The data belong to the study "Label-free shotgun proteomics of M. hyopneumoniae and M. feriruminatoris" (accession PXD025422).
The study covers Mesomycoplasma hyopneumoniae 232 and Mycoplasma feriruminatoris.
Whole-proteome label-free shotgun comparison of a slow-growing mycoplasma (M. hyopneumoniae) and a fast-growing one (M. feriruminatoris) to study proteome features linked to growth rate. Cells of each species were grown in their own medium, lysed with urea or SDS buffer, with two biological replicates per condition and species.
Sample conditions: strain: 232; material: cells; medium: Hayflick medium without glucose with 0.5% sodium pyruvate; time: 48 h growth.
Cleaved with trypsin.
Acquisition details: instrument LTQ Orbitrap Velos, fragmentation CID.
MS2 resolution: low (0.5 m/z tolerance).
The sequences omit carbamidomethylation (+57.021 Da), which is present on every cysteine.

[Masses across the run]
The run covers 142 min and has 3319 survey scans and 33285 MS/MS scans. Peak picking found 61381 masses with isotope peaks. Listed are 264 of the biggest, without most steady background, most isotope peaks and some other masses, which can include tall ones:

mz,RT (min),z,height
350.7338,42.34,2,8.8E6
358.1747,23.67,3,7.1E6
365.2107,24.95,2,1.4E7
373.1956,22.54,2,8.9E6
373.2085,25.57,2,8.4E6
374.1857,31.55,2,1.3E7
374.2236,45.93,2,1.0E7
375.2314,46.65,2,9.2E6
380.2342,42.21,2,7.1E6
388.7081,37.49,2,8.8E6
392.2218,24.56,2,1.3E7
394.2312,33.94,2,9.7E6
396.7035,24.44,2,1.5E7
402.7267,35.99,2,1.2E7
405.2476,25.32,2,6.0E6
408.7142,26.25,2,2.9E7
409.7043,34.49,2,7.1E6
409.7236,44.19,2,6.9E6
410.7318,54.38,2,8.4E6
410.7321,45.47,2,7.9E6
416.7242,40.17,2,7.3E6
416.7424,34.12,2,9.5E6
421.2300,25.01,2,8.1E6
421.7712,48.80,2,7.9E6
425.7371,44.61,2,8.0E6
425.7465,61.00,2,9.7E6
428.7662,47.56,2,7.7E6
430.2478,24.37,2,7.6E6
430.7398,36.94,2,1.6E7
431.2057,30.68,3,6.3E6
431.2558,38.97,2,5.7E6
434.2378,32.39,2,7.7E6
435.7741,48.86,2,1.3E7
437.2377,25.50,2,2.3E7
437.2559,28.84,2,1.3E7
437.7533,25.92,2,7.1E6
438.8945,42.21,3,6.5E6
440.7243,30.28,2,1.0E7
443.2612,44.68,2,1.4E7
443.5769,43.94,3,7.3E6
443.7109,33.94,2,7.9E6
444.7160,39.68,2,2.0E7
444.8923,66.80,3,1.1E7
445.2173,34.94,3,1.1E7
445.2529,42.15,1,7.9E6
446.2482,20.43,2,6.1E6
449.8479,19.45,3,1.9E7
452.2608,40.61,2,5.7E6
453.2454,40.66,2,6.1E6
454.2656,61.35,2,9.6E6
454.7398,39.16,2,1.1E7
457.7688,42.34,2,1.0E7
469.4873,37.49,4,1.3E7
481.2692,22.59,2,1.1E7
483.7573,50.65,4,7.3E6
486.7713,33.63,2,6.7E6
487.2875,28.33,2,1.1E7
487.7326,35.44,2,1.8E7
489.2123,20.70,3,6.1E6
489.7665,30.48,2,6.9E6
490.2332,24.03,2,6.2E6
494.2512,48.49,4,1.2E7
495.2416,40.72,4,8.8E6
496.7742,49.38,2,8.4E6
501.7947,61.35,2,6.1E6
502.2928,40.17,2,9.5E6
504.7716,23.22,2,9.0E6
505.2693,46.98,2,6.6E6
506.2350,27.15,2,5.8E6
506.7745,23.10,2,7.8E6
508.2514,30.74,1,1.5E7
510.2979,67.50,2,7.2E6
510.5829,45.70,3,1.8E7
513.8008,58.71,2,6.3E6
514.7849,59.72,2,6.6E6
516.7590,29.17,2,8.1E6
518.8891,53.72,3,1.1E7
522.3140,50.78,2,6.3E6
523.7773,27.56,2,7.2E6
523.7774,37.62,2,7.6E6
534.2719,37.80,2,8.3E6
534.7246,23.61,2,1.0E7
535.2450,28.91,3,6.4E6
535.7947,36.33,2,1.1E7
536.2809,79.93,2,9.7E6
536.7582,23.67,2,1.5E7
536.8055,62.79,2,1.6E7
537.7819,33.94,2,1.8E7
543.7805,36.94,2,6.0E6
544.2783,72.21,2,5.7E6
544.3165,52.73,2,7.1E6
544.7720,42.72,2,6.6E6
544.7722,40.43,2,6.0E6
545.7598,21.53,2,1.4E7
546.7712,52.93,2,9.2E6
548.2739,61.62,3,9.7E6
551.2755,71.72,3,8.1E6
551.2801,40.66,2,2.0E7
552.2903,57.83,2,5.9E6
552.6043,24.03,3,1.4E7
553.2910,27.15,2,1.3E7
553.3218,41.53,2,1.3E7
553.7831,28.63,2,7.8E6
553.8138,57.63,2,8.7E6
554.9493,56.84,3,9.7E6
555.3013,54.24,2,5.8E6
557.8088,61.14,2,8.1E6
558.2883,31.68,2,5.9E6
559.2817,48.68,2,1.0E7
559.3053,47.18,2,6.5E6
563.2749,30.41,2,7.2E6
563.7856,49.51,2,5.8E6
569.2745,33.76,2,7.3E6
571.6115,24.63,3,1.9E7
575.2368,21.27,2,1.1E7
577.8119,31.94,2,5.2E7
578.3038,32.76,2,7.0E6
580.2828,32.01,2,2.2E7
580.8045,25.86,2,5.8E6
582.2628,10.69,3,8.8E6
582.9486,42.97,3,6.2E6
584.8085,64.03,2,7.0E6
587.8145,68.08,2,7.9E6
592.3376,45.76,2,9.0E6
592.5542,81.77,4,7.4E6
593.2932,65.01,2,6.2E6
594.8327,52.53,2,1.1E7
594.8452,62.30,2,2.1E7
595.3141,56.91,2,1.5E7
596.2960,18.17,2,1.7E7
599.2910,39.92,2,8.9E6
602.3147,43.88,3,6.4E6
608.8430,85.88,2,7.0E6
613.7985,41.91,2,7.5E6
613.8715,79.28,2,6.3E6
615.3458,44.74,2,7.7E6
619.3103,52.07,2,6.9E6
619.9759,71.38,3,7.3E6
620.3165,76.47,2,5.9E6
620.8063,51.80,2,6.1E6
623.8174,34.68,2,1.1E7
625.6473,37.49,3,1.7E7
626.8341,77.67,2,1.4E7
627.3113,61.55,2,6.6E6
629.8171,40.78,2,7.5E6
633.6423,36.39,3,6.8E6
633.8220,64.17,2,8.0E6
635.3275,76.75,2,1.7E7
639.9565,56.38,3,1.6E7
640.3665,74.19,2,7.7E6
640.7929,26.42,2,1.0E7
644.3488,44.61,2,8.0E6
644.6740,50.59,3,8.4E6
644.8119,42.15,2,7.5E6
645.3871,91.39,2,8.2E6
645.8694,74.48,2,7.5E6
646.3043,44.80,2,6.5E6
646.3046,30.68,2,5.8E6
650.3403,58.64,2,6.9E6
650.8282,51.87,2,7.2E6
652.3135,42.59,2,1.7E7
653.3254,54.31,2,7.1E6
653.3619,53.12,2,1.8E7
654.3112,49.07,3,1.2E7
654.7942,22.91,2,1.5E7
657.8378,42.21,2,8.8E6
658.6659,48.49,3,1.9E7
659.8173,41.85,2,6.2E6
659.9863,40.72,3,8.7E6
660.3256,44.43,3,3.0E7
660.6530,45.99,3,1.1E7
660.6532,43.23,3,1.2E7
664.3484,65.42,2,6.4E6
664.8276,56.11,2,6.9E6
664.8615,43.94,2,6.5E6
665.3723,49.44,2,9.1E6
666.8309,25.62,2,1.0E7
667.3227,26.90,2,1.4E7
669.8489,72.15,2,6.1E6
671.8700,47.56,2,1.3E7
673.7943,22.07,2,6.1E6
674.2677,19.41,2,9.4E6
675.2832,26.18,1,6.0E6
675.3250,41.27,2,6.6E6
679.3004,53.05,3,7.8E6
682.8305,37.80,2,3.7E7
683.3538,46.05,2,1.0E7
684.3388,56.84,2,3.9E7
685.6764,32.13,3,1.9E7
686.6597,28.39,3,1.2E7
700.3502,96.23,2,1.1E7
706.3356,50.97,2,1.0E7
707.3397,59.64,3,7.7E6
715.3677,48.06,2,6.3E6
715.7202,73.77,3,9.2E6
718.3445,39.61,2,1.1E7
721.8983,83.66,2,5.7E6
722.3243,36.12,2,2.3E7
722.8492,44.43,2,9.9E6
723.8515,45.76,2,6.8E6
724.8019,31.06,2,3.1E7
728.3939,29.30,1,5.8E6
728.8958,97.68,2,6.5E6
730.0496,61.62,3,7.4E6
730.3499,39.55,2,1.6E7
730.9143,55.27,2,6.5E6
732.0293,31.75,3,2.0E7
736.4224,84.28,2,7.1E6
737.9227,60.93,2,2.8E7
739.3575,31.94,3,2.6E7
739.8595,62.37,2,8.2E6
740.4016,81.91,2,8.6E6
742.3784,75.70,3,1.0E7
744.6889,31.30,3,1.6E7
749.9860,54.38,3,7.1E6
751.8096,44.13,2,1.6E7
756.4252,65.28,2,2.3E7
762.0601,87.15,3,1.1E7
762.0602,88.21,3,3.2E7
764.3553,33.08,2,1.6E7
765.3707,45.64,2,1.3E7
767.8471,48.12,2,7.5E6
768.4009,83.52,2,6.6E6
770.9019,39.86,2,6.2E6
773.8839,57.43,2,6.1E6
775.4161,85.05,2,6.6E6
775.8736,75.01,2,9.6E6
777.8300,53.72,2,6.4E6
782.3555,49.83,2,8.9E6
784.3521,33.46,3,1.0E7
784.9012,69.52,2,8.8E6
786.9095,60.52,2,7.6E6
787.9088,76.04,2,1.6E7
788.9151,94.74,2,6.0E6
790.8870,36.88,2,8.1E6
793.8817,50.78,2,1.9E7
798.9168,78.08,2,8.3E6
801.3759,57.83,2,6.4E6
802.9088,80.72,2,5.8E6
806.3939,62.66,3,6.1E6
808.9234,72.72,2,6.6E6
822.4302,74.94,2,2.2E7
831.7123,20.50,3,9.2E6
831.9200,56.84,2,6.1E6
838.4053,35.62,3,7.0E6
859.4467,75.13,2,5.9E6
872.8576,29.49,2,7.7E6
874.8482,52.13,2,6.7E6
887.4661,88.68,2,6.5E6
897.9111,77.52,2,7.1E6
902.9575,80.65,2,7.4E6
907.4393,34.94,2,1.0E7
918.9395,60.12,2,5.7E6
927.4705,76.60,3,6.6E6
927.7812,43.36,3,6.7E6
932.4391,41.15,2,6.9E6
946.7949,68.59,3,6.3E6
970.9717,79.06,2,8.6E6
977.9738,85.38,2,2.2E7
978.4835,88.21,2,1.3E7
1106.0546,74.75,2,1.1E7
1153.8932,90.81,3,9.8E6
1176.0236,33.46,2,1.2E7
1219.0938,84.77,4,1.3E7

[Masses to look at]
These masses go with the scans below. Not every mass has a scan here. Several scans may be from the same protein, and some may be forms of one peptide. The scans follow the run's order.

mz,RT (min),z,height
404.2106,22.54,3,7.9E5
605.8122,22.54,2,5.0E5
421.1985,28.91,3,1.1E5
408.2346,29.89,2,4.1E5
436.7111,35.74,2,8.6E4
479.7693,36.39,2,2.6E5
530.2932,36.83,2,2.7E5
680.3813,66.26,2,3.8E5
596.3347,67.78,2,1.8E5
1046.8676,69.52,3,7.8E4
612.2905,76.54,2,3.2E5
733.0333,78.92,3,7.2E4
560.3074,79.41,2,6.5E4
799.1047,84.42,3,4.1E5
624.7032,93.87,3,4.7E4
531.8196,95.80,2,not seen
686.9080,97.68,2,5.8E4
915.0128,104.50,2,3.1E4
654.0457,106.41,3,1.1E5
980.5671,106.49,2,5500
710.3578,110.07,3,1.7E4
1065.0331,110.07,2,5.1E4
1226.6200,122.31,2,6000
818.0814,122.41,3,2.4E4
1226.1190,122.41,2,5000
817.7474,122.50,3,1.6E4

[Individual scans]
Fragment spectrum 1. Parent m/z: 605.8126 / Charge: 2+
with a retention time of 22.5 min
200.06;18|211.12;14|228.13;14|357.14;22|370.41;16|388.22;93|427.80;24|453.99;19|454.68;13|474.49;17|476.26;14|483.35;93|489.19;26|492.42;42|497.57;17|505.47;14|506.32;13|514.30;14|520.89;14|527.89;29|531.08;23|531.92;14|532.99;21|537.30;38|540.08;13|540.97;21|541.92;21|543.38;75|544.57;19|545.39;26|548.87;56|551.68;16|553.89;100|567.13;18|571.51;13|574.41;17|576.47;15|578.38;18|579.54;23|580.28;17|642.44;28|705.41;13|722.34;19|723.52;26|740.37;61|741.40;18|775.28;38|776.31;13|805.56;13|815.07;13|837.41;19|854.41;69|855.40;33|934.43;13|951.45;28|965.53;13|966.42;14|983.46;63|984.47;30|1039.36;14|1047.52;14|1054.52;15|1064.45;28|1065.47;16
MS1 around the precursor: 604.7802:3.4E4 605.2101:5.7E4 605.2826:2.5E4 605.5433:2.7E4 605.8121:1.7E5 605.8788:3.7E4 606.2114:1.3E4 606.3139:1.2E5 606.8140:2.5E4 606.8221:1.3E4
Peak labels:
| m/z | ion |
|---|---|
| 388.22 | y3 |
| 854.41 | y7 |
| 983.46 | y8 |
| 740.37 | y6 |
| 548.87 | y9^2+ |
| 492.42 | y8^2+ |
| 855.40 | y7 iso1 |
| 984.47 | y8 iso1 |
| 1064.45 | b9 |
| 951.45 | b8 |
| 489.19 | y4 |
| 427.80 | y7^2+ |
| 357.14 | b3 |
| 837.41 | y7-NH3 |
| 722.34 | b6 or y6-H2O |
| 200.06 | a2 |
| 741.40 | y6 iso1 |
| 580.28 | a5 |
| 1065.47 | b9 iso1 |
| 1047.52 | b9-NH3 |
| 966.42 | y8-NH3 |
| 211.12 | b2-NH3 |
| 228.13 | b2 |
| 934.43 | b8-NH3 |
Peptide: NLENHNTQIK
How sure: 0.99
Protein: Recombination protein RecR (recR, Q601T0, Mesomycoplasma hyopneumoniae)

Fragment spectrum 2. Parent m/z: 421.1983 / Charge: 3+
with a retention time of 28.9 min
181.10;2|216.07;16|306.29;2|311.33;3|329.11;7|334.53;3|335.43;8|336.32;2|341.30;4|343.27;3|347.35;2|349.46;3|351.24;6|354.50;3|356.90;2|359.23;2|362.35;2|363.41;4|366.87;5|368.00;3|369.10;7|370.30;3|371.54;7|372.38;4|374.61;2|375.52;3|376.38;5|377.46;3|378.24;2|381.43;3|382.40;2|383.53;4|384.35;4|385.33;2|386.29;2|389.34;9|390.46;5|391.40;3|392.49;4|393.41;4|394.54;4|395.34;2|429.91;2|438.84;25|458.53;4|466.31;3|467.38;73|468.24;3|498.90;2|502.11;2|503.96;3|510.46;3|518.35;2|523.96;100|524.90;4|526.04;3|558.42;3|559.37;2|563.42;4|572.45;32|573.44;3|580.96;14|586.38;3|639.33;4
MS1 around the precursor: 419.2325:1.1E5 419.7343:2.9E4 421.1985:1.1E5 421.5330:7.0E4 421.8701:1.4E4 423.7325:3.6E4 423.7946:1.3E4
Peak labels: nothing assigned
Peptide: unknown

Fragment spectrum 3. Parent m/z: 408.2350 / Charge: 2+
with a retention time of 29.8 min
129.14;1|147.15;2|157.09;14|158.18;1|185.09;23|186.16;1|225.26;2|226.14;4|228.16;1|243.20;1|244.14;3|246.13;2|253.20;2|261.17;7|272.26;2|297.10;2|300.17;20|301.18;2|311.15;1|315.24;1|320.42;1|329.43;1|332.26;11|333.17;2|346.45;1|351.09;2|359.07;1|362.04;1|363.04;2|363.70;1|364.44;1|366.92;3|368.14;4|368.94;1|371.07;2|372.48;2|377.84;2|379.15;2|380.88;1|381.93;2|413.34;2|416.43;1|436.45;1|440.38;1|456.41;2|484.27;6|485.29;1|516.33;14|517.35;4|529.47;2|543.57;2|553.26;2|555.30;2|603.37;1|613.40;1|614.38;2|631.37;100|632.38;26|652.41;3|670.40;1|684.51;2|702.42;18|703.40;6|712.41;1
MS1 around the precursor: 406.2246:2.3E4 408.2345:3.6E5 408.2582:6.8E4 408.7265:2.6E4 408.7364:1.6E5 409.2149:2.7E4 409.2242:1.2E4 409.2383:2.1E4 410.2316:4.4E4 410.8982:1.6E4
Peak labels:
| m/z | ion |
|---|---|
| 631.37 | y6 |
| 632.38 | y6 iso1 |
| 185.09 | b2 |
| 300.17 | b3 |
| 702.42 | y7 |
| 157.09 | a2 |
| 516.33 | y5 |
| 332.26 | y3 |
| 261.17 | y2 |
| 703.40 | y7 iso1 |
| 484.27 | b5 |
| 517.35 | y5 iso1 |
| 244.14 | y2-NH3 |
| 652.41 | b7-NH3 |
| 555.30 | b6 |
| 485.29 | b5 iso1 |
Peptide: LADLAANK
How sure: 0.99
Protein: Recombination protein RecR (recR, Q601T0, Mesomycoplasma hyopneumoniae)

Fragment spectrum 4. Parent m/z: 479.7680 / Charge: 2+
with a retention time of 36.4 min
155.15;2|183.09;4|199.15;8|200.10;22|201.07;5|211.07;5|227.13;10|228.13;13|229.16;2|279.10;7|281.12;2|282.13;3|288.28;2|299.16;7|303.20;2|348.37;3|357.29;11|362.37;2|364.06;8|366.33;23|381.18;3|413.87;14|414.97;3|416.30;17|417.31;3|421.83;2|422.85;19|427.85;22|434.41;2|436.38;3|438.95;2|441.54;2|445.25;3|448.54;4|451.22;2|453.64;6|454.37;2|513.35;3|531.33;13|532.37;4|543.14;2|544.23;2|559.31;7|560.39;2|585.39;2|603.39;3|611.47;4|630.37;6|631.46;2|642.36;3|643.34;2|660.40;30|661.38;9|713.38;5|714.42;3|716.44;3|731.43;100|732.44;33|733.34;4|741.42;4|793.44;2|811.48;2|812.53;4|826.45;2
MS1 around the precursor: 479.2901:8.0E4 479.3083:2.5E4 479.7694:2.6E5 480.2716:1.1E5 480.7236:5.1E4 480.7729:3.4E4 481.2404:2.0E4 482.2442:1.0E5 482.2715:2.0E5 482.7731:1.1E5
Peak labels:
| m/z | ion |
|---|---|
| 731.43 | y6 |
| 732.44 | y6 iso1 |
| 660.40 | y5 |
| 366.33 | y6^2+ |
| 200.10 | a2 |
| 422.85 | y7^2+ |
| 416.30 | y3 |
| 413.87 | y7-H2O^2+ |
| 228.13 | b2 |
| 531.33 | y4 |
| 357.29 | y6-H2O^2+ |
| 661.38 | y5 iso1 |
| 299.16 | b3 |
| 211.07 | b2-NH3 |
| 713.38 | y6-H2O |
| 532.37 | y4 iso1 |
| 812.53 | b7 |
| 513.35 | y4-H2O |
| 642.36 | y5-H2O |
| 417.31 | y3 iso1 |
| 282.13 | b3-NH3 |
| 303.20 | y2 |
| 826.45 | y7-H2O |
| 281.12 | b3-H2O |
Peptide: NLAEDLRK
How sure: 0.99
Protein: Recombination protein RecR (recR, Q601T0, Mesomycoplasma hyopneumoniae)

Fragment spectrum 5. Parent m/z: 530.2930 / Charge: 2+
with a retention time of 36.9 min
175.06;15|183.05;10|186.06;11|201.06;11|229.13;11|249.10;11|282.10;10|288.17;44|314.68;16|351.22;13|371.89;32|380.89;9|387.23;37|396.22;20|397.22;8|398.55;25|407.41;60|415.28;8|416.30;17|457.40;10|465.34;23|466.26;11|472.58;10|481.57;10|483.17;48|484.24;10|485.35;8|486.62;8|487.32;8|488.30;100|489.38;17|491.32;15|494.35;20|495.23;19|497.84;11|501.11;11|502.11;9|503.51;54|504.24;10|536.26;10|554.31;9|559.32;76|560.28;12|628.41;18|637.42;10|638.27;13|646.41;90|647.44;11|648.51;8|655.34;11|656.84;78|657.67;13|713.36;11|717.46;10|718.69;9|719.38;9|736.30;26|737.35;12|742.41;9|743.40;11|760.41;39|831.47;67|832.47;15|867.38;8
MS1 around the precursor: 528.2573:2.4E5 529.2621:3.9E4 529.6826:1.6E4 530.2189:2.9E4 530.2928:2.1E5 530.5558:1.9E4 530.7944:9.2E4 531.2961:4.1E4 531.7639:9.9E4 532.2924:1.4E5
Peak labels:
| m/z | ion |
|---|---|
| 488.30 | y4 |
| 646.41 | y6 |
| 559.32 | y5 |
| 831.47 | y8 |
| 483.17 | b5-H2O |
| 288.17 | y2 |
| 760.41 | y7 |
| 387.23 | y3 |
| 396.22 | b4-H2O |
| 489.38 | y4 iso1 |
| 416.30 | y8^2+ |
| 175.06 | y1 |
| 832.47 | y8 iso1 |
| 560.28 | y5 iso1 |
| 743.40 | y7-NH3 |
| 647.44 | y6 iso1 |
| 201.06 | a2 |
| 655.34 | b7-H2O |
| 229.13 | b2 |
| 501.11 | b5 |
| 282.10 | b3-H2O |
| 484.24 | b5-H2O iso1 |
| 380.89 | y7^2+ |
| 742.41 | y7-H2O |
| 554.31 | b6-H2O |
Peptide: EVANSATVLR
How sure: 0.99
Protein: Sugar ABC transporter ATP-binding protein (mglA, Q5ZZT3, Mesomycoplasma hyopneumoniae)

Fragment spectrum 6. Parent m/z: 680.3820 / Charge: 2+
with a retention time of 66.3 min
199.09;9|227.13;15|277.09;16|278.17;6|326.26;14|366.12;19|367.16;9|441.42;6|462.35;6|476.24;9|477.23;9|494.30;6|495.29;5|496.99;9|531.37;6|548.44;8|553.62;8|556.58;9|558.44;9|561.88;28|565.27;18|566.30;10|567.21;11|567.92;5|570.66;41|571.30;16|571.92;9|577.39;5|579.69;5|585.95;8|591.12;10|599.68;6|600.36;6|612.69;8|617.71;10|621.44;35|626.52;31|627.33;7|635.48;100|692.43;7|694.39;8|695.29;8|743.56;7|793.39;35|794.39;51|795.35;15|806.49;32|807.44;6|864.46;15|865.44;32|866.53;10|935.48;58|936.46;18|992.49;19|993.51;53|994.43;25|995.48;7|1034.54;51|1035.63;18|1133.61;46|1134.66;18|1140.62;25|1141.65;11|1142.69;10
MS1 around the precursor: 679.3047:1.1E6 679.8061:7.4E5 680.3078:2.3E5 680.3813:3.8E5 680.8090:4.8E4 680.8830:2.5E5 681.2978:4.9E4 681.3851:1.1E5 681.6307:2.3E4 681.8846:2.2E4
Peak labels:
| m/z | ion |
|---|---|
| 935.48 | y8 |
| 1034.54 | y9 |
| 1133.61 | y10 |
| 806.49 | y7 |
| 1134.66 | y10 iso1 |
| 936.46 | y8 iso1 |
| 1035.63 | y9 iso1 |
| 227.13 | b2 |
| 326.26 | b3 |
| 591.12 | y5 |
| 199.09 | a2 |
| 692.43 | y6 |
| 462.35 | y4 |
| 807.44 | y7 iso1 |
Peptide: ILVVENTEMIAK
How sure: 0.99
Protein: Recombination protein RecR (recR, Q601T0, Mesomycoplasma hyopneumoniae)

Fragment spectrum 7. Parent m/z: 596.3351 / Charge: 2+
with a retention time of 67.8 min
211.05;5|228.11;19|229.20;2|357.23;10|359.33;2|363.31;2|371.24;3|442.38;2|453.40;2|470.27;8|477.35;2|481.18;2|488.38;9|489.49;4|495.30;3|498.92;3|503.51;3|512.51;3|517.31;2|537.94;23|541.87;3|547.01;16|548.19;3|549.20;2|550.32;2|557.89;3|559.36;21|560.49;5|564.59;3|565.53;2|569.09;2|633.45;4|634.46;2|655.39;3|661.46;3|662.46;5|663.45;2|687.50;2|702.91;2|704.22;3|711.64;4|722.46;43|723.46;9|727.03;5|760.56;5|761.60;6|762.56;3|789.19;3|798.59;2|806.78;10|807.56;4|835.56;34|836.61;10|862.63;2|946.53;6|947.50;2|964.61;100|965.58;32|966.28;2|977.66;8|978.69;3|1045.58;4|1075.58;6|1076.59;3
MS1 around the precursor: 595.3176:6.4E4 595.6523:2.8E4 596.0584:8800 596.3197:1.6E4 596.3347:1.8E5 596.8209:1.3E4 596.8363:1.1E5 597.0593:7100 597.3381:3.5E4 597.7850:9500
Peak labels:
| m/z | ion |
|---|---|
| 964.61 | y8 |
| 722.46 | y6 |
| 835.56 | y7 |
| 965.58 | y8 iso1 |
| 537.94 | y9-H2O^2+ |
| 559.36 | y5 |
| 228.11 | b2 |
| 547.01 | y9^2+ |
| 357.23 | b3 |
| 836.61 | y7 iso1 |
| 723.46 | y6 iso1 |
| 488.38 | y4 |
| 470.27 | b4 |
| 1075.58 | y9-NH3 |
| 560.49 | y5 iso1 |
| 633.45 | b5 |
| 489.49 | y4 iso1 |
| 1045.58 | b9 |
| 1076.59 | y9-NH3 iso1 |
| 359.33 | y3 |
| 453.40 | b4-NH3 |
| 442.38 | a4 |
| 634.46 | b5 iso1 |
Peptide: VQELYAEIVK
How sure: 0.99
Protein: Sugar ABC transporter ATP-binding protein (mglA, Q5ZZT3, Mesomycoplasma hyopneumoniae)

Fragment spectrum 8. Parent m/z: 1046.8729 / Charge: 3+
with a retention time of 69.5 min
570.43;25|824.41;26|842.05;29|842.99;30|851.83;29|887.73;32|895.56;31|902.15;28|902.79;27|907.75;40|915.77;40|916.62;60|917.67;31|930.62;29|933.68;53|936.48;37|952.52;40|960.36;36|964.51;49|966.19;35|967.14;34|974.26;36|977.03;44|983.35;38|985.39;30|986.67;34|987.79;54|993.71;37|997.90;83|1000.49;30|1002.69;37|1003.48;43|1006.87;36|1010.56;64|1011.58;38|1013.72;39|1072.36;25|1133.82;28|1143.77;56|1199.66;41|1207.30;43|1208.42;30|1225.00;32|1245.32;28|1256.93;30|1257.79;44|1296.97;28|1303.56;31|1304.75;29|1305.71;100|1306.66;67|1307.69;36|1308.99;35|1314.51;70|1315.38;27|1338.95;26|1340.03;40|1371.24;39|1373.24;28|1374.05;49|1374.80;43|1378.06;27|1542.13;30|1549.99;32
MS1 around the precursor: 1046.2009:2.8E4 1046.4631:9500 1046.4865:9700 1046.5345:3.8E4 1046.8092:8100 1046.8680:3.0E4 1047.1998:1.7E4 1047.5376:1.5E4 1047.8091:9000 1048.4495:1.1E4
Peak labels: nothing assigned
Peptide: unknown

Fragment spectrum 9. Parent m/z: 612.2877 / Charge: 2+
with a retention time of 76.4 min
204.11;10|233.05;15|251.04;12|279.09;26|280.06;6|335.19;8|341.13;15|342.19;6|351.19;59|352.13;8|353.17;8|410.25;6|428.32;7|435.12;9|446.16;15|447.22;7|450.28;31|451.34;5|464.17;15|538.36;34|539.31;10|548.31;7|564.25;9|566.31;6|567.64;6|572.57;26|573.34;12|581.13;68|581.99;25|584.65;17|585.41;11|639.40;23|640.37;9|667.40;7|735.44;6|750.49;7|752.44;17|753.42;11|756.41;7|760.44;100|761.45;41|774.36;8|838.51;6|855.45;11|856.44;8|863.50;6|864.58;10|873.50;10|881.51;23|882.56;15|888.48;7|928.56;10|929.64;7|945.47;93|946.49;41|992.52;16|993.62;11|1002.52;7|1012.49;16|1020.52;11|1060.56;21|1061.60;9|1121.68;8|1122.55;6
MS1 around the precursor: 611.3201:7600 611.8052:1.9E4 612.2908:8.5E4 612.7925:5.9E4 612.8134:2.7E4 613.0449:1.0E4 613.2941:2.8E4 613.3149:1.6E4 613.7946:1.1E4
Peak labels:
| m/z | ion |
|---|---|
| 760.44 | y6 |
| 945.47 | y8 |
| 351.19 | y3 |
| 946.49 | y8 iso1 |
| 761.45 | y6 iso1 |
| 450.28 | y4 |
| 279.09 | b2 |
| 1060.56 | y9 |
| 464.17 | b4 |
| 446.16 | b4-H2O |
| 251.04 | a2 |
| 855.45 | b7-H2O |
| 1020.52 | b8 |
| 873.50 | b7 |
| 204.11 | y2 |
| 1061.60 | y9 iso1 |
| 352.13 | y3 iso1 |
| 774.36 | b6 |
| 856.44 | b7-H2O iso1 |
| 1002.52 | b8-H2O |
| 888.48 | y7 |
| 756.41 | b6-H2O |
| 451.34 | y4 iso1 |
Peptide: YDGQYFVFGK
How sure: 0.99
Protein: Recombination protein RecR (recR, Q601T0, Mesomycoplasma hyopneumoniae)

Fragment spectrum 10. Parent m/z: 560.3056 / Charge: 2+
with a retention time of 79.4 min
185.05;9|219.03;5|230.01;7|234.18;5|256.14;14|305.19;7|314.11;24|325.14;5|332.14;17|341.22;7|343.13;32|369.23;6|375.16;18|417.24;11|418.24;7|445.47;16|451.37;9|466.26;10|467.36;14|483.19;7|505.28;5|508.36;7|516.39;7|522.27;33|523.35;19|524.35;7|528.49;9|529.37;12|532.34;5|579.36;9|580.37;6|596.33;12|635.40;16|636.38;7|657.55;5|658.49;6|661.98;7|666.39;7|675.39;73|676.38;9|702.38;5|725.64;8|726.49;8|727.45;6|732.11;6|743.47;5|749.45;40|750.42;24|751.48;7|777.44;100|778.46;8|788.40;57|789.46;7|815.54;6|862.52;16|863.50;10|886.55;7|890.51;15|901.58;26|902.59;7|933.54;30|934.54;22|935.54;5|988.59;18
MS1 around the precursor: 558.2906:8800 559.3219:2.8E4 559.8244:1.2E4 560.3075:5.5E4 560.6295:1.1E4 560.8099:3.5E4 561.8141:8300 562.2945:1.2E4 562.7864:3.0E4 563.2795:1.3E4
Peak labels:
| m/z | ion |
|---|---|
| 675.39 | y6 |
| 788.40 | y7 |
| 901.58 | y8 |
| 314.11 | b3-H2O |
| 988.59 | y9 |
| 332.14 | b3 |
| 529.37 | y5-NH3 |
| 417.24 | a4 |
| 676.38 | y6 iso1 |
| 451.37 | y8^2+ |
| 902.59 | y8 iso1 |
| 789.46 | y7 iso1 |
| 418.24 | y4 |
| 305.19 | y3 |
| 886.55 | b8 |
| 815.54 | b7 |
| 234.18 | y2 |
| 219.03 | b2 |
| 702.38 | b6 |
Peptide: MSLIEQLASK
How sure: 0.99
Protein: Ribosome maturation factor RimP N-terminal domain-containing protein (mhp604, Q5ZZV3, Mesomycoplasma hyopneumoniae)

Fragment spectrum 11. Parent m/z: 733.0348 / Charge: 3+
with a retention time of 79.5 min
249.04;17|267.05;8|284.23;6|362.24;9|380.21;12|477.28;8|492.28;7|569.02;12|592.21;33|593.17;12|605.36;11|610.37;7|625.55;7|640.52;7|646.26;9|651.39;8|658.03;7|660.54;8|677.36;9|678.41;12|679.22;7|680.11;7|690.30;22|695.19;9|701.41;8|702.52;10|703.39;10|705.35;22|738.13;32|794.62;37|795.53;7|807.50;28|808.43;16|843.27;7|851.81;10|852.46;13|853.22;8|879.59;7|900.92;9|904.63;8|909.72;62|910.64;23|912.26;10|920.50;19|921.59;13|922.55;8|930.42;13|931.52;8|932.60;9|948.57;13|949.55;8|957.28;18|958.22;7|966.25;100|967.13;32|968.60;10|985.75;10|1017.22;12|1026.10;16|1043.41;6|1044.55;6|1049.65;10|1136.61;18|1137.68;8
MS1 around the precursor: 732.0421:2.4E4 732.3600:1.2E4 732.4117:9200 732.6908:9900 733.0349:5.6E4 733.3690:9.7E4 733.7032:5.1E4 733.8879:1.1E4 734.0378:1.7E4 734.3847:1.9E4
Peak labels: nothing assigned
Peptide: unidentified

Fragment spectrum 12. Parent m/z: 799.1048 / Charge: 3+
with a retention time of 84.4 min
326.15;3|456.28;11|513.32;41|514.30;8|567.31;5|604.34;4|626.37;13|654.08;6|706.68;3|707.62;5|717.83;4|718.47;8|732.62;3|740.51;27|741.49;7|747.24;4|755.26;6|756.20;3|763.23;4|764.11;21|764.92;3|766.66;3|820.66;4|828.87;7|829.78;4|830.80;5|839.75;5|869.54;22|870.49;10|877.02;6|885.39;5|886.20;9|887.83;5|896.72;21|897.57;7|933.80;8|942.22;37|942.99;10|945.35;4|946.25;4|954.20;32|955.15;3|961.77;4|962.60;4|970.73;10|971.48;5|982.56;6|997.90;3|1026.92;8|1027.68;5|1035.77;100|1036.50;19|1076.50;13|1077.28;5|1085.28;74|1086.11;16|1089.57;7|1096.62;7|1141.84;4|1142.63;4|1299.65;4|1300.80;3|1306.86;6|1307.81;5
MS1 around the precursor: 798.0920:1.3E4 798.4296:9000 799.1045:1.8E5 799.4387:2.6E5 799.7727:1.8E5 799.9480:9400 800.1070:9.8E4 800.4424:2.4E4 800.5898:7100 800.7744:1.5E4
Peak labels:
| m/z | ion |
|---|---|
| 1035.77 | y18^2+ |
| 1085.28 | y19^2+ |
| 513.32 | y5 |
| 942.22 | b16^2+ |
| 954.20 | y17^2+ |
| 740.51 | y7 |
| 869.54 | y8 |
| 896.72 | y16^2+ |
| 764.11 | b13^2+ |
| 626.37 | y6 |
| 1076.50 | y19-NH3^2+ or y19-H2O^2+ |
| 456.28 | y4 |
| 870.49 | y8 iso1 |
| 970.73 | b17^2+ |
| 514.30 | y5 iso1 |
| 741.49 | y7 iso1 |
| 1096.62 | y10 |
| 1089.57 | b9 |
| 982.56 | y9 |
| 654.08 | y12^2+ |
| 1306.86 | y12 |
| 707.62 | b12^2+ |
| 885.39 | b15^2+ |
| 1307.81 | y12 iso1 |
| 1141.84 | y20^2+ |
| 1299.65 | b11 |
| 604.34 | b5 |
| 1300.80 | b11 iso1 |
Peptide: ILVYDNENKPINLENLGPLAR
How sure: 0.99
Protein: Sugar ABC transporter ATP-binding protein (mglA, Q5ZZT3, Mesomycoplasma hyopneumoniae)

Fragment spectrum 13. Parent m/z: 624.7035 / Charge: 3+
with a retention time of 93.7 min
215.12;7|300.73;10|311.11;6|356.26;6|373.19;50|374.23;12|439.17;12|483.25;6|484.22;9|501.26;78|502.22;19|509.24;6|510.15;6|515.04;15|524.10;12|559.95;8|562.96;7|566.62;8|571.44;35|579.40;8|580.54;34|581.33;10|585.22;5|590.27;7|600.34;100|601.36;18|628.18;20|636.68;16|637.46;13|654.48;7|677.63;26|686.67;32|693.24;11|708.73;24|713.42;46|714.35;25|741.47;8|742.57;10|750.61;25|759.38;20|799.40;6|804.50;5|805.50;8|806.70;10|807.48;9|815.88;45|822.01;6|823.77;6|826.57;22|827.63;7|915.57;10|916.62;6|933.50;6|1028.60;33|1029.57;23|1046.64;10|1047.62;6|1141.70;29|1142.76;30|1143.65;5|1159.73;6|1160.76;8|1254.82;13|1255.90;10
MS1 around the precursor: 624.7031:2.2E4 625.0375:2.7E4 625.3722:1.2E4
Peak labels:
| m/z | ion |
|---|---|
| 600.34 | y5 |
| 501.26 | y4 |
| 373.19 | y3 |
| 713.42 | y6 |
| 815.88 | y14^2+ |
| 571.44 | b10-H2O^2+ |
| 580.54 | b10^2+ |
| 1028.60 | b9-H2O |
| 686.67 | b12^2+ |
| 677.63 | b12-H2O^2+ |
| 750.61 | b13^2+ |
| 714.35 | y6 iso1 |
| 708.73 | y12^2+ |
| 1029.57 | b9-H2O iso1 |
| 826.57 | y7 |
| 759.38 | y13^2+ |
| 502.22 | y4 iso1 |
| 601.36 | y5 iso1 |
| 636.68 | b11^2+ |
| 515.04 | b9-H2O^2+ |
| 439.17 | b4-H2O |
| 524.10 | b9^2+ |
| 374.23 | y3 iso1 |
| 300.73 | y5^2+ |
| 1046.64 | b9 |
| 806.70 | y14-H2O^2+ |
| 484.22 | y4-NH3 |
| 741.47 | b13-H2O^2+ |
| 215.12 | a2 |
| 827.63 | y7 iso1 |
| 483.25 | y4-H2O |
| 1047.62 | b9 iso1 |
| 1159.73 | b10 |
| 933.50 | b8 |
Peptide: EILTPHEILLIVQPTR
How sure: 0.99
Protein: Sugar ABC transporter ATP-binding protein (mglA, Q5ZZT3, Mesomycoplasma hyopneumoniae)

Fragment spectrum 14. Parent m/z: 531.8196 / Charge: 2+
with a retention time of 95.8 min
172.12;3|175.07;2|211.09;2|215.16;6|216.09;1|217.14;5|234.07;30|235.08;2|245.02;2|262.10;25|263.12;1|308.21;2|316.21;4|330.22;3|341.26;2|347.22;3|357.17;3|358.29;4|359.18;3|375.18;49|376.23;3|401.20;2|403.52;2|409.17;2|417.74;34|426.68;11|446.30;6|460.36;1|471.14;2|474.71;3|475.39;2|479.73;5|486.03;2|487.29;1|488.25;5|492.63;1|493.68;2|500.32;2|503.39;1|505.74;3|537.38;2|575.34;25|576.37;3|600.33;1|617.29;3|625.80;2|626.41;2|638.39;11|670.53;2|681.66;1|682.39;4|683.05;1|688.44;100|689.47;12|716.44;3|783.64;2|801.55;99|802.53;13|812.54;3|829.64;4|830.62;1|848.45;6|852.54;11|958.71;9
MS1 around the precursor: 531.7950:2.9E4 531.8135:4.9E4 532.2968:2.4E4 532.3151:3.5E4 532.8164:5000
Peak labels:
| m/z | ion |
|---|---|
| 688.44 | y6 |
| 801.55 | y7 |
| 375.18 | b3 |
| 234.07 | a2 or y2 |
| 575.34 | y5 |
| 262.10 | b2 |
| 802.53 | y7 iso1 |
| 689.47 | y6 iso1 |
| 446.30 | y4 |
| 217.14 | y2-NH3 |
| 488.25 | b4 |
| 358.29 | b3-NH3 |
| 576.37 | y5 iso1 |
| 376.23 | b3 iso1 |
| 617.29 | b5 |
| 357.17 | b3-H2O |
| 330.22 | y3-NH3 |
| 812.54 | b7-NH3 |
| 716.44 | b6 |
| 245.02 | b2-NH3 |
Peptide: NFILEVLSK
How sure: 0.90
Protein: Ribosome maturation factor RimP N-terminal domain-containing protein (mhp604, Q5ZZV3, Mesomycoplasma hyopneumoniae)

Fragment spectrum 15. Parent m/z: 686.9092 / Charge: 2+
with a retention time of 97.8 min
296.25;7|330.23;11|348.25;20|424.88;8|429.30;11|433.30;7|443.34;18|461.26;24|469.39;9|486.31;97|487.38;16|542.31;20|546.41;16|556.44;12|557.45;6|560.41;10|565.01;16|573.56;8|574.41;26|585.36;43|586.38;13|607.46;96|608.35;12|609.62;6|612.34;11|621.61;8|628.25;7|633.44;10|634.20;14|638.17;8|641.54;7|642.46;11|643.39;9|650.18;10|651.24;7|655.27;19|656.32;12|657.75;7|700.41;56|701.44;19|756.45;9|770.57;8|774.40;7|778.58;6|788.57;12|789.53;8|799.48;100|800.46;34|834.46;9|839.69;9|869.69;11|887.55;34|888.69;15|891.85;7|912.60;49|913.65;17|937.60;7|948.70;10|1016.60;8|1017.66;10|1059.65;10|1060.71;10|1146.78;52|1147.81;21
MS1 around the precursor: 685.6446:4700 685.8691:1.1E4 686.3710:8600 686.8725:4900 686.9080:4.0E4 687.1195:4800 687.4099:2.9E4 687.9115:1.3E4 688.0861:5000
Peak labels:
| m/z | ion |
|---|---|
| 799.48 | y7 |
| 486.31 | y4 |
| 700.41 | y6 |
| 1146.78 | y10 |
| 912.60 | y8 |
| 585.36 | y5 |
| 800.46 | y7 iso1 |
| 887.55 | b8 |
| 574.41 | b5 |
| 461.26 | b4 |
| 1147.81 | y10 iso1 |
| 701.44 | y6 iso1 |
| 443.34 | b4-H2O |
| 913.65 | y8 iso1 |
| 487.38 | y4 iso1 |
| 546.41 | a5 |
| 888.69 | b8 iso1 |
| 586.38 | y5 iso1 |
| 556.44 | b5-H2O |
| 788.57 | b7 |
| 1059.65 | y9 |
| 789.53 | b7 iso1 |
| 433.30 | a4 |
| 296.25 | b3-H2O |
Peptide: ILSFLVDVPIEK
How sure: 0.99
Protein: Recombination protein RecR (recR, Q601T0, Mesomycoplasma hyopneumoniae)

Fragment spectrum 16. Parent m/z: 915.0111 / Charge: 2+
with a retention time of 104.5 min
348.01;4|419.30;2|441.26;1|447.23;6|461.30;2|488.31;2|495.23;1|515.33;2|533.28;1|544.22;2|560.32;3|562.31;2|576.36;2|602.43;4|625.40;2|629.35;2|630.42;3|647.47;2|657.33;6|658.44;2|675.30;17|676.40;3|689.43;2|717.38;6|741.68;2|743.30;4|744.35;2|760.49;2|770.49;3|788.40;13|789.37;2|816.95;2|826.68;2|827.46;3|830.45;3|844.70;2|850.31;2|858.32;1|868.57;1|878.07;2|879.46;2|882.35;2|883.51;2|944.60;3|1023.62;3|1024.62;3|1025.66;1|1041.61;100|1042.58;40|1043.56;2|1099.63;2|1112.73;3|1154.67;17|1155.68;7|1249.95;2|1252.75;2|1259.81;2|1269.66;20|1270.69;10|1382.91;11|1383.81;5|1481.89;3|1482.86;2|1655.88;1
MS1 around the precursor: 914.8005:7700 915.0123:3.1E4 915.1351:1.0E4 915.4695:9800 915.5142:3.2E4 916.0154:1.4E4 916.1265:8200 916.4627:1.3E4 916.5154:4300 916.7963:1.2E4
Peak labels:
| m/z | ion |
|---|---|
| 1041.61 | y9 |
| 1042.58 | y9 iso1 |
| 1269.66 | y11 |
| 675.30 | b6 |
| 1154.67 | y10 |
| 788.40 | b7 |
| 1382.91 | y12 |
| 1270.69 | y11 iso1 |
| 1155.68 | y10 iso1 |
| 717.38 | y6 |
| 657.33 | b6-H2O |
| 447.23 | b4 |
| 1383.81 | y12 iso1 |
| 602.43 | y5 |
| 770.49 | b7-H2O |
| 944.60 | y8 |
| 1481.89 | y13 |
| 676.40 | b6 iso1 |
| 1024.62 | y9-NH3 |
| 1023.62 | y9-H2O |
| 830.45 | y7 |
| 560.32 | b5 |
| 1112.73 | b10 |
| 789.37 | b7 iso1 |
| 488.31 | y4 |
| 1482.86 | y13 iso1 |
| 658.44 | b6-H2O iso1 |
| 1025.66 | y9-NH3 iso1 |
Peptide: YAIVLDLPNLDNSIIR
How sure: 0.99
Protein: Sugar ABC transporter ATP-binding protein (mglA, Q5ZZT3, Mesomycoplasma hyopneumoniae)

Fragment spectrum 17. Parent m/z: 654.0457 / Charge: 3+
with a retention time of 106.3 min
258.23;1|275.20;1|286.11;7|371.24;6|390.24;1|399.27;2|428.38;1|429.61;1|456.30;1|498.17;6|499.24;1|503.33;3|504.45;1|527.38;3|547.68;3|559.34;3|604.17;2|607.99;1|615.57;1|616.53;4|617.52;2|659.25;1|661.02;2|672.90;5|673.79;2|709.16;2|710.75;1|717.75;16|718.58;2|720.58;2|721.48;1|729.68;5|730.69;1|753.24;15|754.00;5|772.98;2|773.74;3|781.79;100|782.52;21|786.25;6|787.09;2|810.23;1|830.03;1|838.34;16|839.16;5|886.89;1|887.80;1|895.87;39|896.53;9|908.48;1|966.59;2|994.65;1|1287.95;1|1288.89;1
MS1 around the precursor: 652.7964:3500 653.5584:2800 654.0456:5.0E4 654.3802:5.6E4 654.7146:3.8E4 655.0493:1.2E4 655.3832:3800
Peak labels:
| m/z | ion |
|---|---|
| 781.79 | y14^2+ |
| 895.87 | y16^2+ |
| 838.34 | y15^2+ |
| 717.75 | y12^2+ |
| 753.24 | y13^2+ |
| 286.11 | b3 |
| 498.17 | y8^2+ |
| 786.25 | b15^2+ |
| 371.24 | a4 |
| 672.90 | b13^2+ |
| 547.68 | y9^2+ |
| 503.33 | y4 |
| 559.34 | y15^3+ |
| 527.38 | b6 |
| 399.27 | b4 |
| 720.58 | b14-H2O^2+ |
| 504.45 | y4 iso1 |
Peptide: GLDIGAINLVHQIILDQK
How sure: 0.99
Protein: Sugar ABC transporter ATP-binding protein (mglA, Q5ZZT3, Mesomycoplasma hyopneumoniae)

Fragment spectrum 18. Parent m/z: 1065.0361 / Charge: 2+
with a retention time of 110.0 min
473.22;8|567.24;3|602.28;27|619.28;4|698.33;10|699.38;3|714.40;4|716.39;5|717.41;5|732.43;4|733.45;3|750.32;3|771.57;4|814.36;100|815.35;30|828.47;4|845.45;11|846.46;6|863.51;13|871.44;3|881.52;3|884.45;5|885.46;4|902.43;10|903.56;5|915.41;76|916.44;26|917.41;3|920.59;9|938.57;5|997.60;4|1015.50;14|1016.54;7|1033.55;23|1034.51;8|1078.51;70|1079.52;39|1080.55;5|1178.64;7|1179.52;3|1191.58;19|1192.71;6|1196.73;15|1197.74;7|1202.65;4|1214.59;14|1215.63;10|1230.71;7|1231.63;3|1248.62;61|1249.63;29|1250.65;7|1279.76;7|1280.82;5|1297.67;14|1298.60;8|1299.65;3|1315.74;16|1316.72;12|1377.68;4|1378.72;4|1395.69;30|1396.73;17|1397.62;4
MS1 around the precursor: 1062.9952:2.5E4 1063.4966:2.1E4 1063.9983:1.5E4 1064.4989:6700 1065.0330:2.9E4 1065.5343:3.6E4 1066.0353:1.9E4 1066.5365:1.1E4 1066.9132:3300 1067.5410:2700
Peak labels:
| m/z | ion |
|---|---|
| 814.36 | y7 |
| 915.41 | y8 |
| 1078.51 | y9 |
| 1248.62 | y11 |
| 1079.52 | y9 iso1 |
| 815.35 | y7 iso1 |
| 1395.69 | y12 |
| 1249.63 | y11 iso1 |
| 602.28 | y5 |
| 916.44 | y8 iso1 |
| 1033.55 | b10-H2O |
| 1191.58 | y10 |
| 1396.73 | y12 iso1 |
| 1315.74 | b12 |
| 1196.73 | b11-H2O |
| 1214.59 | b11 |
| 1297.67 | b12-H2O |
| 863.51 | b8-H2O |
| 1316.72 | b12 iso1 |
| 698.33 | y12^2+ |
| 1215.63 | b11 iso1 |
| 473.22 | y4 |
| 1034.51 | b10-H2O iso1 |
| 1298.60 | b12-H2O iso1 |
| 1197.74 | b11-H2O iso1 |
| 1192.71 | y10 iso1 |
| 717.41 | y6 |
| 938.57 | b9 |
| 716.39 | b7-H2O |
| 1378.72 | y12-NH3 |
| 1377.68 | y12-H2O |
| 881.52 | b8 |
Peptide: STLMSTLFGIYTPDEGQIR
How sure: 0.99
Protein: Sugar ABC transporter ATP-binding protein (mglA, Q5ZZT3, Mesomycoplasma hyopneumoniae)

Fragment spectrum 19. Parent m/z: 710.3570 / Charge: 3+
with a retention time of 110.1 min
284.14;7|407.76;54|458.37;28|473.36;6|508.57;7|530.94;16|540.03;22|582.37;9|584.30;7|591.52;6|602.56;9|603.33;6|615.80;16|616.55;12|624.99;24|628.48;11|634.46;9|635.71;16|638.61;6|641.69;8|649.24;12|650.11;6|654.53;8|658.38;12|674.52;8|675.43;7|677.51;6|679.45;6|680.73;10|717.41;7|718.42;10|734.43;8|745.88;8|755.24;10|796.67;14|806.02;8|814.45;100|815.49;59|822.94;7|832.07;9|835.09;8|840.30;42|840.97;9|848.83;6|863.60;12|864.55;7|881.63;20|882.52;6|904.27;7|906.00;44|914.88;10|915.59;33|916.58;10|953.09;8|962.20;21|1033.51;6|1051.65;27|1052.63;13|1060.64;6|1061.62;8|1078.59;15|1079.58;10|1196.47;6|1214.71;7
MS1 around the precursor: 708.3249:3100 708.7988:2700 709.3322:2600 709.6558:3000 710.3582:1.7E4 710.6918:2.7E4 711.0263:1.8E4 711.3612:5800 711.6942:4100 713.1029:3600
The same neutral mass as scan 18, in a different charge state and at about the same time. The peaks in common include that scan's b8, b11, y4, y6, y7, y8 and y9.
Peak labels:
| m/z | ion |
|---|---|
| 814.45 | y7 |
| 815.49 | y7 iso1 |
| 407.76 | y7^2+ |
| 915.59 | y8 |
| 458.37 | y8^2+ |
| 1051.65 | b10 |
| 624.99 | y11^2+ |
| 540.03 | y9^2+ |
| 962.20 | y17-H2O^2+ |
| 881.63 | b8 |
| 530.94 | y9-H2O^2+ |
| 1078.59 | y9 |
| 796.67 | y14-H2O^2+ |
| 1052.63 | b10 iso1 |
| 863.60 | b8-H2O |
| 658.38 | b12^2+ |
| 914.88 | y16^2+ |
| 916.58 | y8 iso1 |
| 755.24 | y13^2+ |
| 1079.58 | y9 iso1 |
| 734.43 | b7 |
| 1061.62 | y9-NH3 |
| 1214.71 | b11 |
| 584.30 | y5-H2O |
| 717.41 | y6 |
| 864.55 | b8-H2O iso1 |
| 1060.64 | y9-H2O |
| 473.36 | y4 |
| 882.52 | b8 iso1 |
Peptide: STLMSTLFGIYTPDEGQIR
How sure: 0.99
Protein: Sugar ABC transporter ATP-binding protein (mglA, Q5ZZT3, Mesomycoplasma hyopneumoniae)

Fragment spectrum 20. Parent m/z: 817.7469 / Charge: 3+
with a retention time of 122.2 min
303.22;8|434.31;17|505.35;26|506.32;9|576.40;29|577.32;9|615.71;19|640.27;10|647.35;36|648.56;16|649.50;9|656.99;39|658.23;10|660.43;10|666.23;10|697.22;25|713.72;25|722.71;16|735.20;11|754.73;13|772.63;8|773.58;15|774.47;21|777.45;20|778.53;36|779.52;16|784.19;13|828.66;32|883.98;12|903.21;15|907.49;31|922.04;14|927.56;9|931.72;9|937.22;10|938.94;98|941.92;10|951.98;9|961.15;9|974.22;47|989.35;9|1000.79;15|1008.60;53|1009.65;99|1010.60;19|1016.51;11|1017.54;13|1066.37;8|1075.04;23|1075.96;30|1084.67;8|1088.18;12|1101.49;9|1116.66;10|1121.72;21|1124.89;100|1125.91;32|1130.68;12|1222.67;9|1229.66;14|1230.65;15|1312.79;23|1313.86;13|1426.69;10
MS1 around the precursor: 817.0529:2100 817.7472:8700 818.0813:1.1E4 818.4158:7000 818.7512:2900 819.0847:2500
Peak labels:
| m/z | ion |
|---|---|
| 1124.89 | b21^2+ |
| 1009.65 | b19^2+ |
| 938.94 | b17^2+ |
| 1008.60 | y10 |
| 974.22 | b18^2+ |
| 656.99 | b12-H2O^2+ |
| 647.35 | y7 |
| 778.53 | y8 |
| 828.66 | b15-H2O^2+ |
| 907.49 | y9 |
| 576.40 | y6 |
| 505.35 | y5 |
| 1075.04 | b20^2+ |
| 1121.72 | y11 |
| 774.47 | b7 |
| 615.71 | b11^2+ |
| 434.31 | y4 |
| 779.52 | y8 iso1 |
| 722.71 | b13^2+ |
| 1000.79 | b19-H2O^2+ |
| 903.21 | b16^2+ |
| 1229.66 | b11 |
| 1130.68 | b10 |
| 1016.51 | b9 |
| 660.43 | b6 |
| 666.23 | b12^2+ |
| 577.32 | y6 iso1 |
| 961.15 | y18^2+ |
| 1222.67 | y12 |
| 506.32 | y5 iso1 |
| 303.22 | y3 |
Peptide: VVANFENLENVTITEMAAAMVGK
How sure: 0.99
Protein: Sugar ABC transporter ATP-binding protein (mglA, Q5ZZT3, Mesomycoplasma hyopneumoniae)

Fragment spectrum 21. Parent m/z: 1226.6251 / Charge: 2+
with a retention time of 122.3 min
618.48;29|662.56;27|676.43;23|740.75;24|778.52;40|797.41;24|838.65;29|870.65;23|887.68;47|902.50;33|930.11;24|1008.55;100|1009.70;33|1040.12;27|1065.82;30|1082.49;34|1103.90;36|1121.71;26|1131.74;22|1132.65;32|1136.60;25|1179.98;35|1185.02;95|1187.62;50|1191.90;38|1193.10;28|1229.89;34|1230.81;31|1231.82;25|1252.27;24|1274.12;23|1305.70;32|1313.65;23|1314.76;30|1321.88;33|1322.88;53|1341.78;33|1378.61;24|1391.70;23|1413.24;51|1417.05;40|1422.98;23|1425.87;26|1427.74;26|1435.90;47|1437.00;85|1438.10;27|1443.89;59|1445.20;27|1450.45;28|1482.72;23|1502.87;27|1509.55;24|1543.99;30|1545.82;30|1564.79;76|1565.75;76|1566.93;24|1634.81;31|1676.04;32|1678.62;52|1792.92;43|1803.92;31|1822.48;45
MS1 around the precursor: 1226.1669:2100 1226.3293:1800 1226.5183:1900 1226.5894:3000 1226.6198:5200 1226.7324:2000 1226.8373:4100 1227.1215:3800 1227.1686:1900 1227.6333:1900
Against scan 20, the neutral mass is about 1.02 Da heavier. Recurring here: that scan's y8, y10 and y11.
Peak labels:
| m/z | ion |
|---|---|
| 1008.55 | y10 |
| 1437.00 | y14 |
| 887.68 | b8 |
| 1792.92 | y17 |
| 778.52 | y8 |
| 1321.88 | y13 |
| 1009.70 | y10 iso1 |
| 1314.76 | b12-NH3 |
| 1545.82 | b14 |
| 1438.10 | y14 iso1 |
| 1427.74 | b13-NH3 |
| 1121.71 | y11 |
| 870.65 | b8-NH3 |
| 1313.65 | b12-H2O |
| 1131.74 | b10 |
Peptide: VVANFENLEN[+0.9840]VTITEMAAAMVGK
How sure: 0.65
Competing matches: VVANFENLENVTITEMAAAMVGK via the M+1 peak (0.20)
Deamidation and a 13C precursor both add about 1 Da.
Protein: Sugar ABC transporter ATP-binding protein (mglA, Q5ZZT3, Mesomycoplasma hyopneumoniae)

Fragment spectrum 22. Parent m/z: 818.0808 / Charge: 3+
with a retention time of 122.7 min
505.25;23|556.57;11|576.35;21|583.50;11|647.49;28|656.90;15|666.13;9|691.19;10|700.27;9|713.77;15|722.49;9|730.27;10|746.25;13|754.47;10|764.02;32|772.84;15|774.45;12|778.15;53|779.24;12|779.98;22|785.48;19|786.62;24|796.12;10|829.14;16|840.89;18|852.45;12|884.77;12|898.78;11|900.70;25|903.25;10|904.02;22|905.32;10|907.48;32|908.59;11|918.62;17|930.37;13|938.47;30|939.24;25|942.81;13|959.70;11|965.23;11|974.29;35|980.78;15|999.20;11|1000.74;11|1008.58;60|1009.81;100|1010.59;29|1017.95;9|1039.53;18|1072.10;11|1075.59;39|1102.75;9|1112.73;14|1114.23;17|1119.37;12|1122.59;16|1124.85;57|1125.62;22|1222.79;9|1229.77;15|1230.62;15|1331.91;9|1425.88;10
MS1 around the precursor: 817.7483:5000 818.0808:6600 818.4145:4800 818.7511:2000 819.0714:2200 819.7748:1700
Peak labels:
| m/z | ion |
|---|---|
| 1009.81 | b19^2+ |
| 1008.58 | y10 |
| 1124.85 | b21^2+ |
| 778.15 | y8 |
| 974.29 | b18^2+ |
| 764.02 | b14-H2O^2+ |
| 907.48 | y9 |
| 938.47 | b17^2+ |
| 647.49 | y7 |
| 505.25 | y5 |
| 576.35 | y6 |
| 772.84 | b14^2+ |
| 1229.77 | b11 |
| 779.24 | y8 iso1 |
| 774.45 | b7 |
| 1000.74 | b19-H2O^2+ |
| 965.23 | b18-H2O^2+ |
| 908.59 | y9 iso1 |
| 903.25 | b16^2+ |
| 722.49 | b13^2+ |
| 1222.79 | y12 |
| 666.13 | b12^2+ |
Peptide: VVANFENLENVTITEMAAAMVGK via the M+1 peak
How sure: 0.75
Competing matches: VVANFENLEN[+0.9840]VTITEMAAAMVGK (0.05)
Deamidation and a 13C precursor both add about 1 Da.
Protein: Sugar ABC transporter ATP-binding protein (mglA, Q5ZZT3, Mesomycoplasma hyopneumoniae)

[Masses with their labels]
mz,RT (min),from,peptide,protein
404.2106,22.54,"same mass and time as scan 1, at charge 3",NLENHNTQIK,recR
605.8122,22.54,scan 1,NLENHNTQIK,recR
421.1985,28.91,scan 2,unknown,-
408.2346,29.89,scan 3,LADLAANK,recR
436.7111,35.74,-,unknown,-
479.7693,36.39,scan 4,NLAEDLRK,recR
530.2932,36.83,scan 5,EVANSATVLR,mglA
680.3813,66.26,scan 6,ILVVENTEMIAK,recR
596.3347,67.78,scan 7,VQELYAEIVK,mglA
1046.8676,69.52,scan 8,unknown,-
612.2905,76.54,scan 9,YDGQYFVFGK,recR
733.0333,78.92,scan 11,unknown,-
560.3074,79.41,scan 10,MSLIEQLASK,mhp604
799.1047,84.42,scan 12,ILVYDNENKPINLENLGPLAR,mglA
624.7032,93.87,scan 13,EILTPHEILLIVQPTR,mglA
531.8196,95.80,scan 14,NFILEVLSK,mhp604
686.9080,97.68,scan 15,ILSFLVDVPIEK,recR
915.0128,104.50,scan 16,YAIVLDLPNLDNSIIR,mglA
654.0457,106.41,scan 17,GLDIGAINLVHQIILDQK,mglA
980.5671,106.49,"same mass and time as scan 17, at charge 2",GLDIGAINLVHQIILDQK,mglA
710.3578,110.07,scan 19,STLMSTLFGIYTPDEGQIR,mglA
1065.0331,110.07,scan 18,STLMSTLFGIYTPDEGQIR,mglA
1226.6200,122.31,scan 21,VVANFENLEN[+0.9840]VTITEMAAAMVGK (uncertain),mglA
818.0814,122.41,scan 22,VVANFENLENVTITEMAAAMVGK via the M+1 peak (uncertain),mglA
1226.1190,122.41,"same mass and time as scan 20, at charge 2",VVANFENLENVTITEMAAAMVGK,mglA
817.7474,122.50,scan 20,VVANFENLENVTITEMAAAMVGK,mglA

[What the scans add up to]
- Scans 1, 3, 4, 6, 9 and 15: 6 peptides of Recombination protein RecR (recR, Q601T0, Mesomycoplasma hyopneumoniae). These scans cover residues 8-15, 27-38, 80-91, 98-107, 112-121 and 123-130 of its 194 residues.
- Scans 5, 7, 12, 13, 16, 17, 18, 19, 20, 21 and 22: 8 peptides of Sugar ABC transporter ATP-binding protein (mglA, Q5ZZT3, Mesomycoplasma hyopneumoniae). These scans cover residues 47-65, 208-217, 221-243, 314-334, 348-363, 381-390 and 420-453 of its 504 residues.
- Scans 10 and 14: 2 peptides of Ribosome maturation factor RimP N-terminal domain-containing protein (mhp604, Q5ZZV3, Mesomycoplasma hyopneumoniae). These scans cover residues 1-10 and 60-68 of its 75 residues.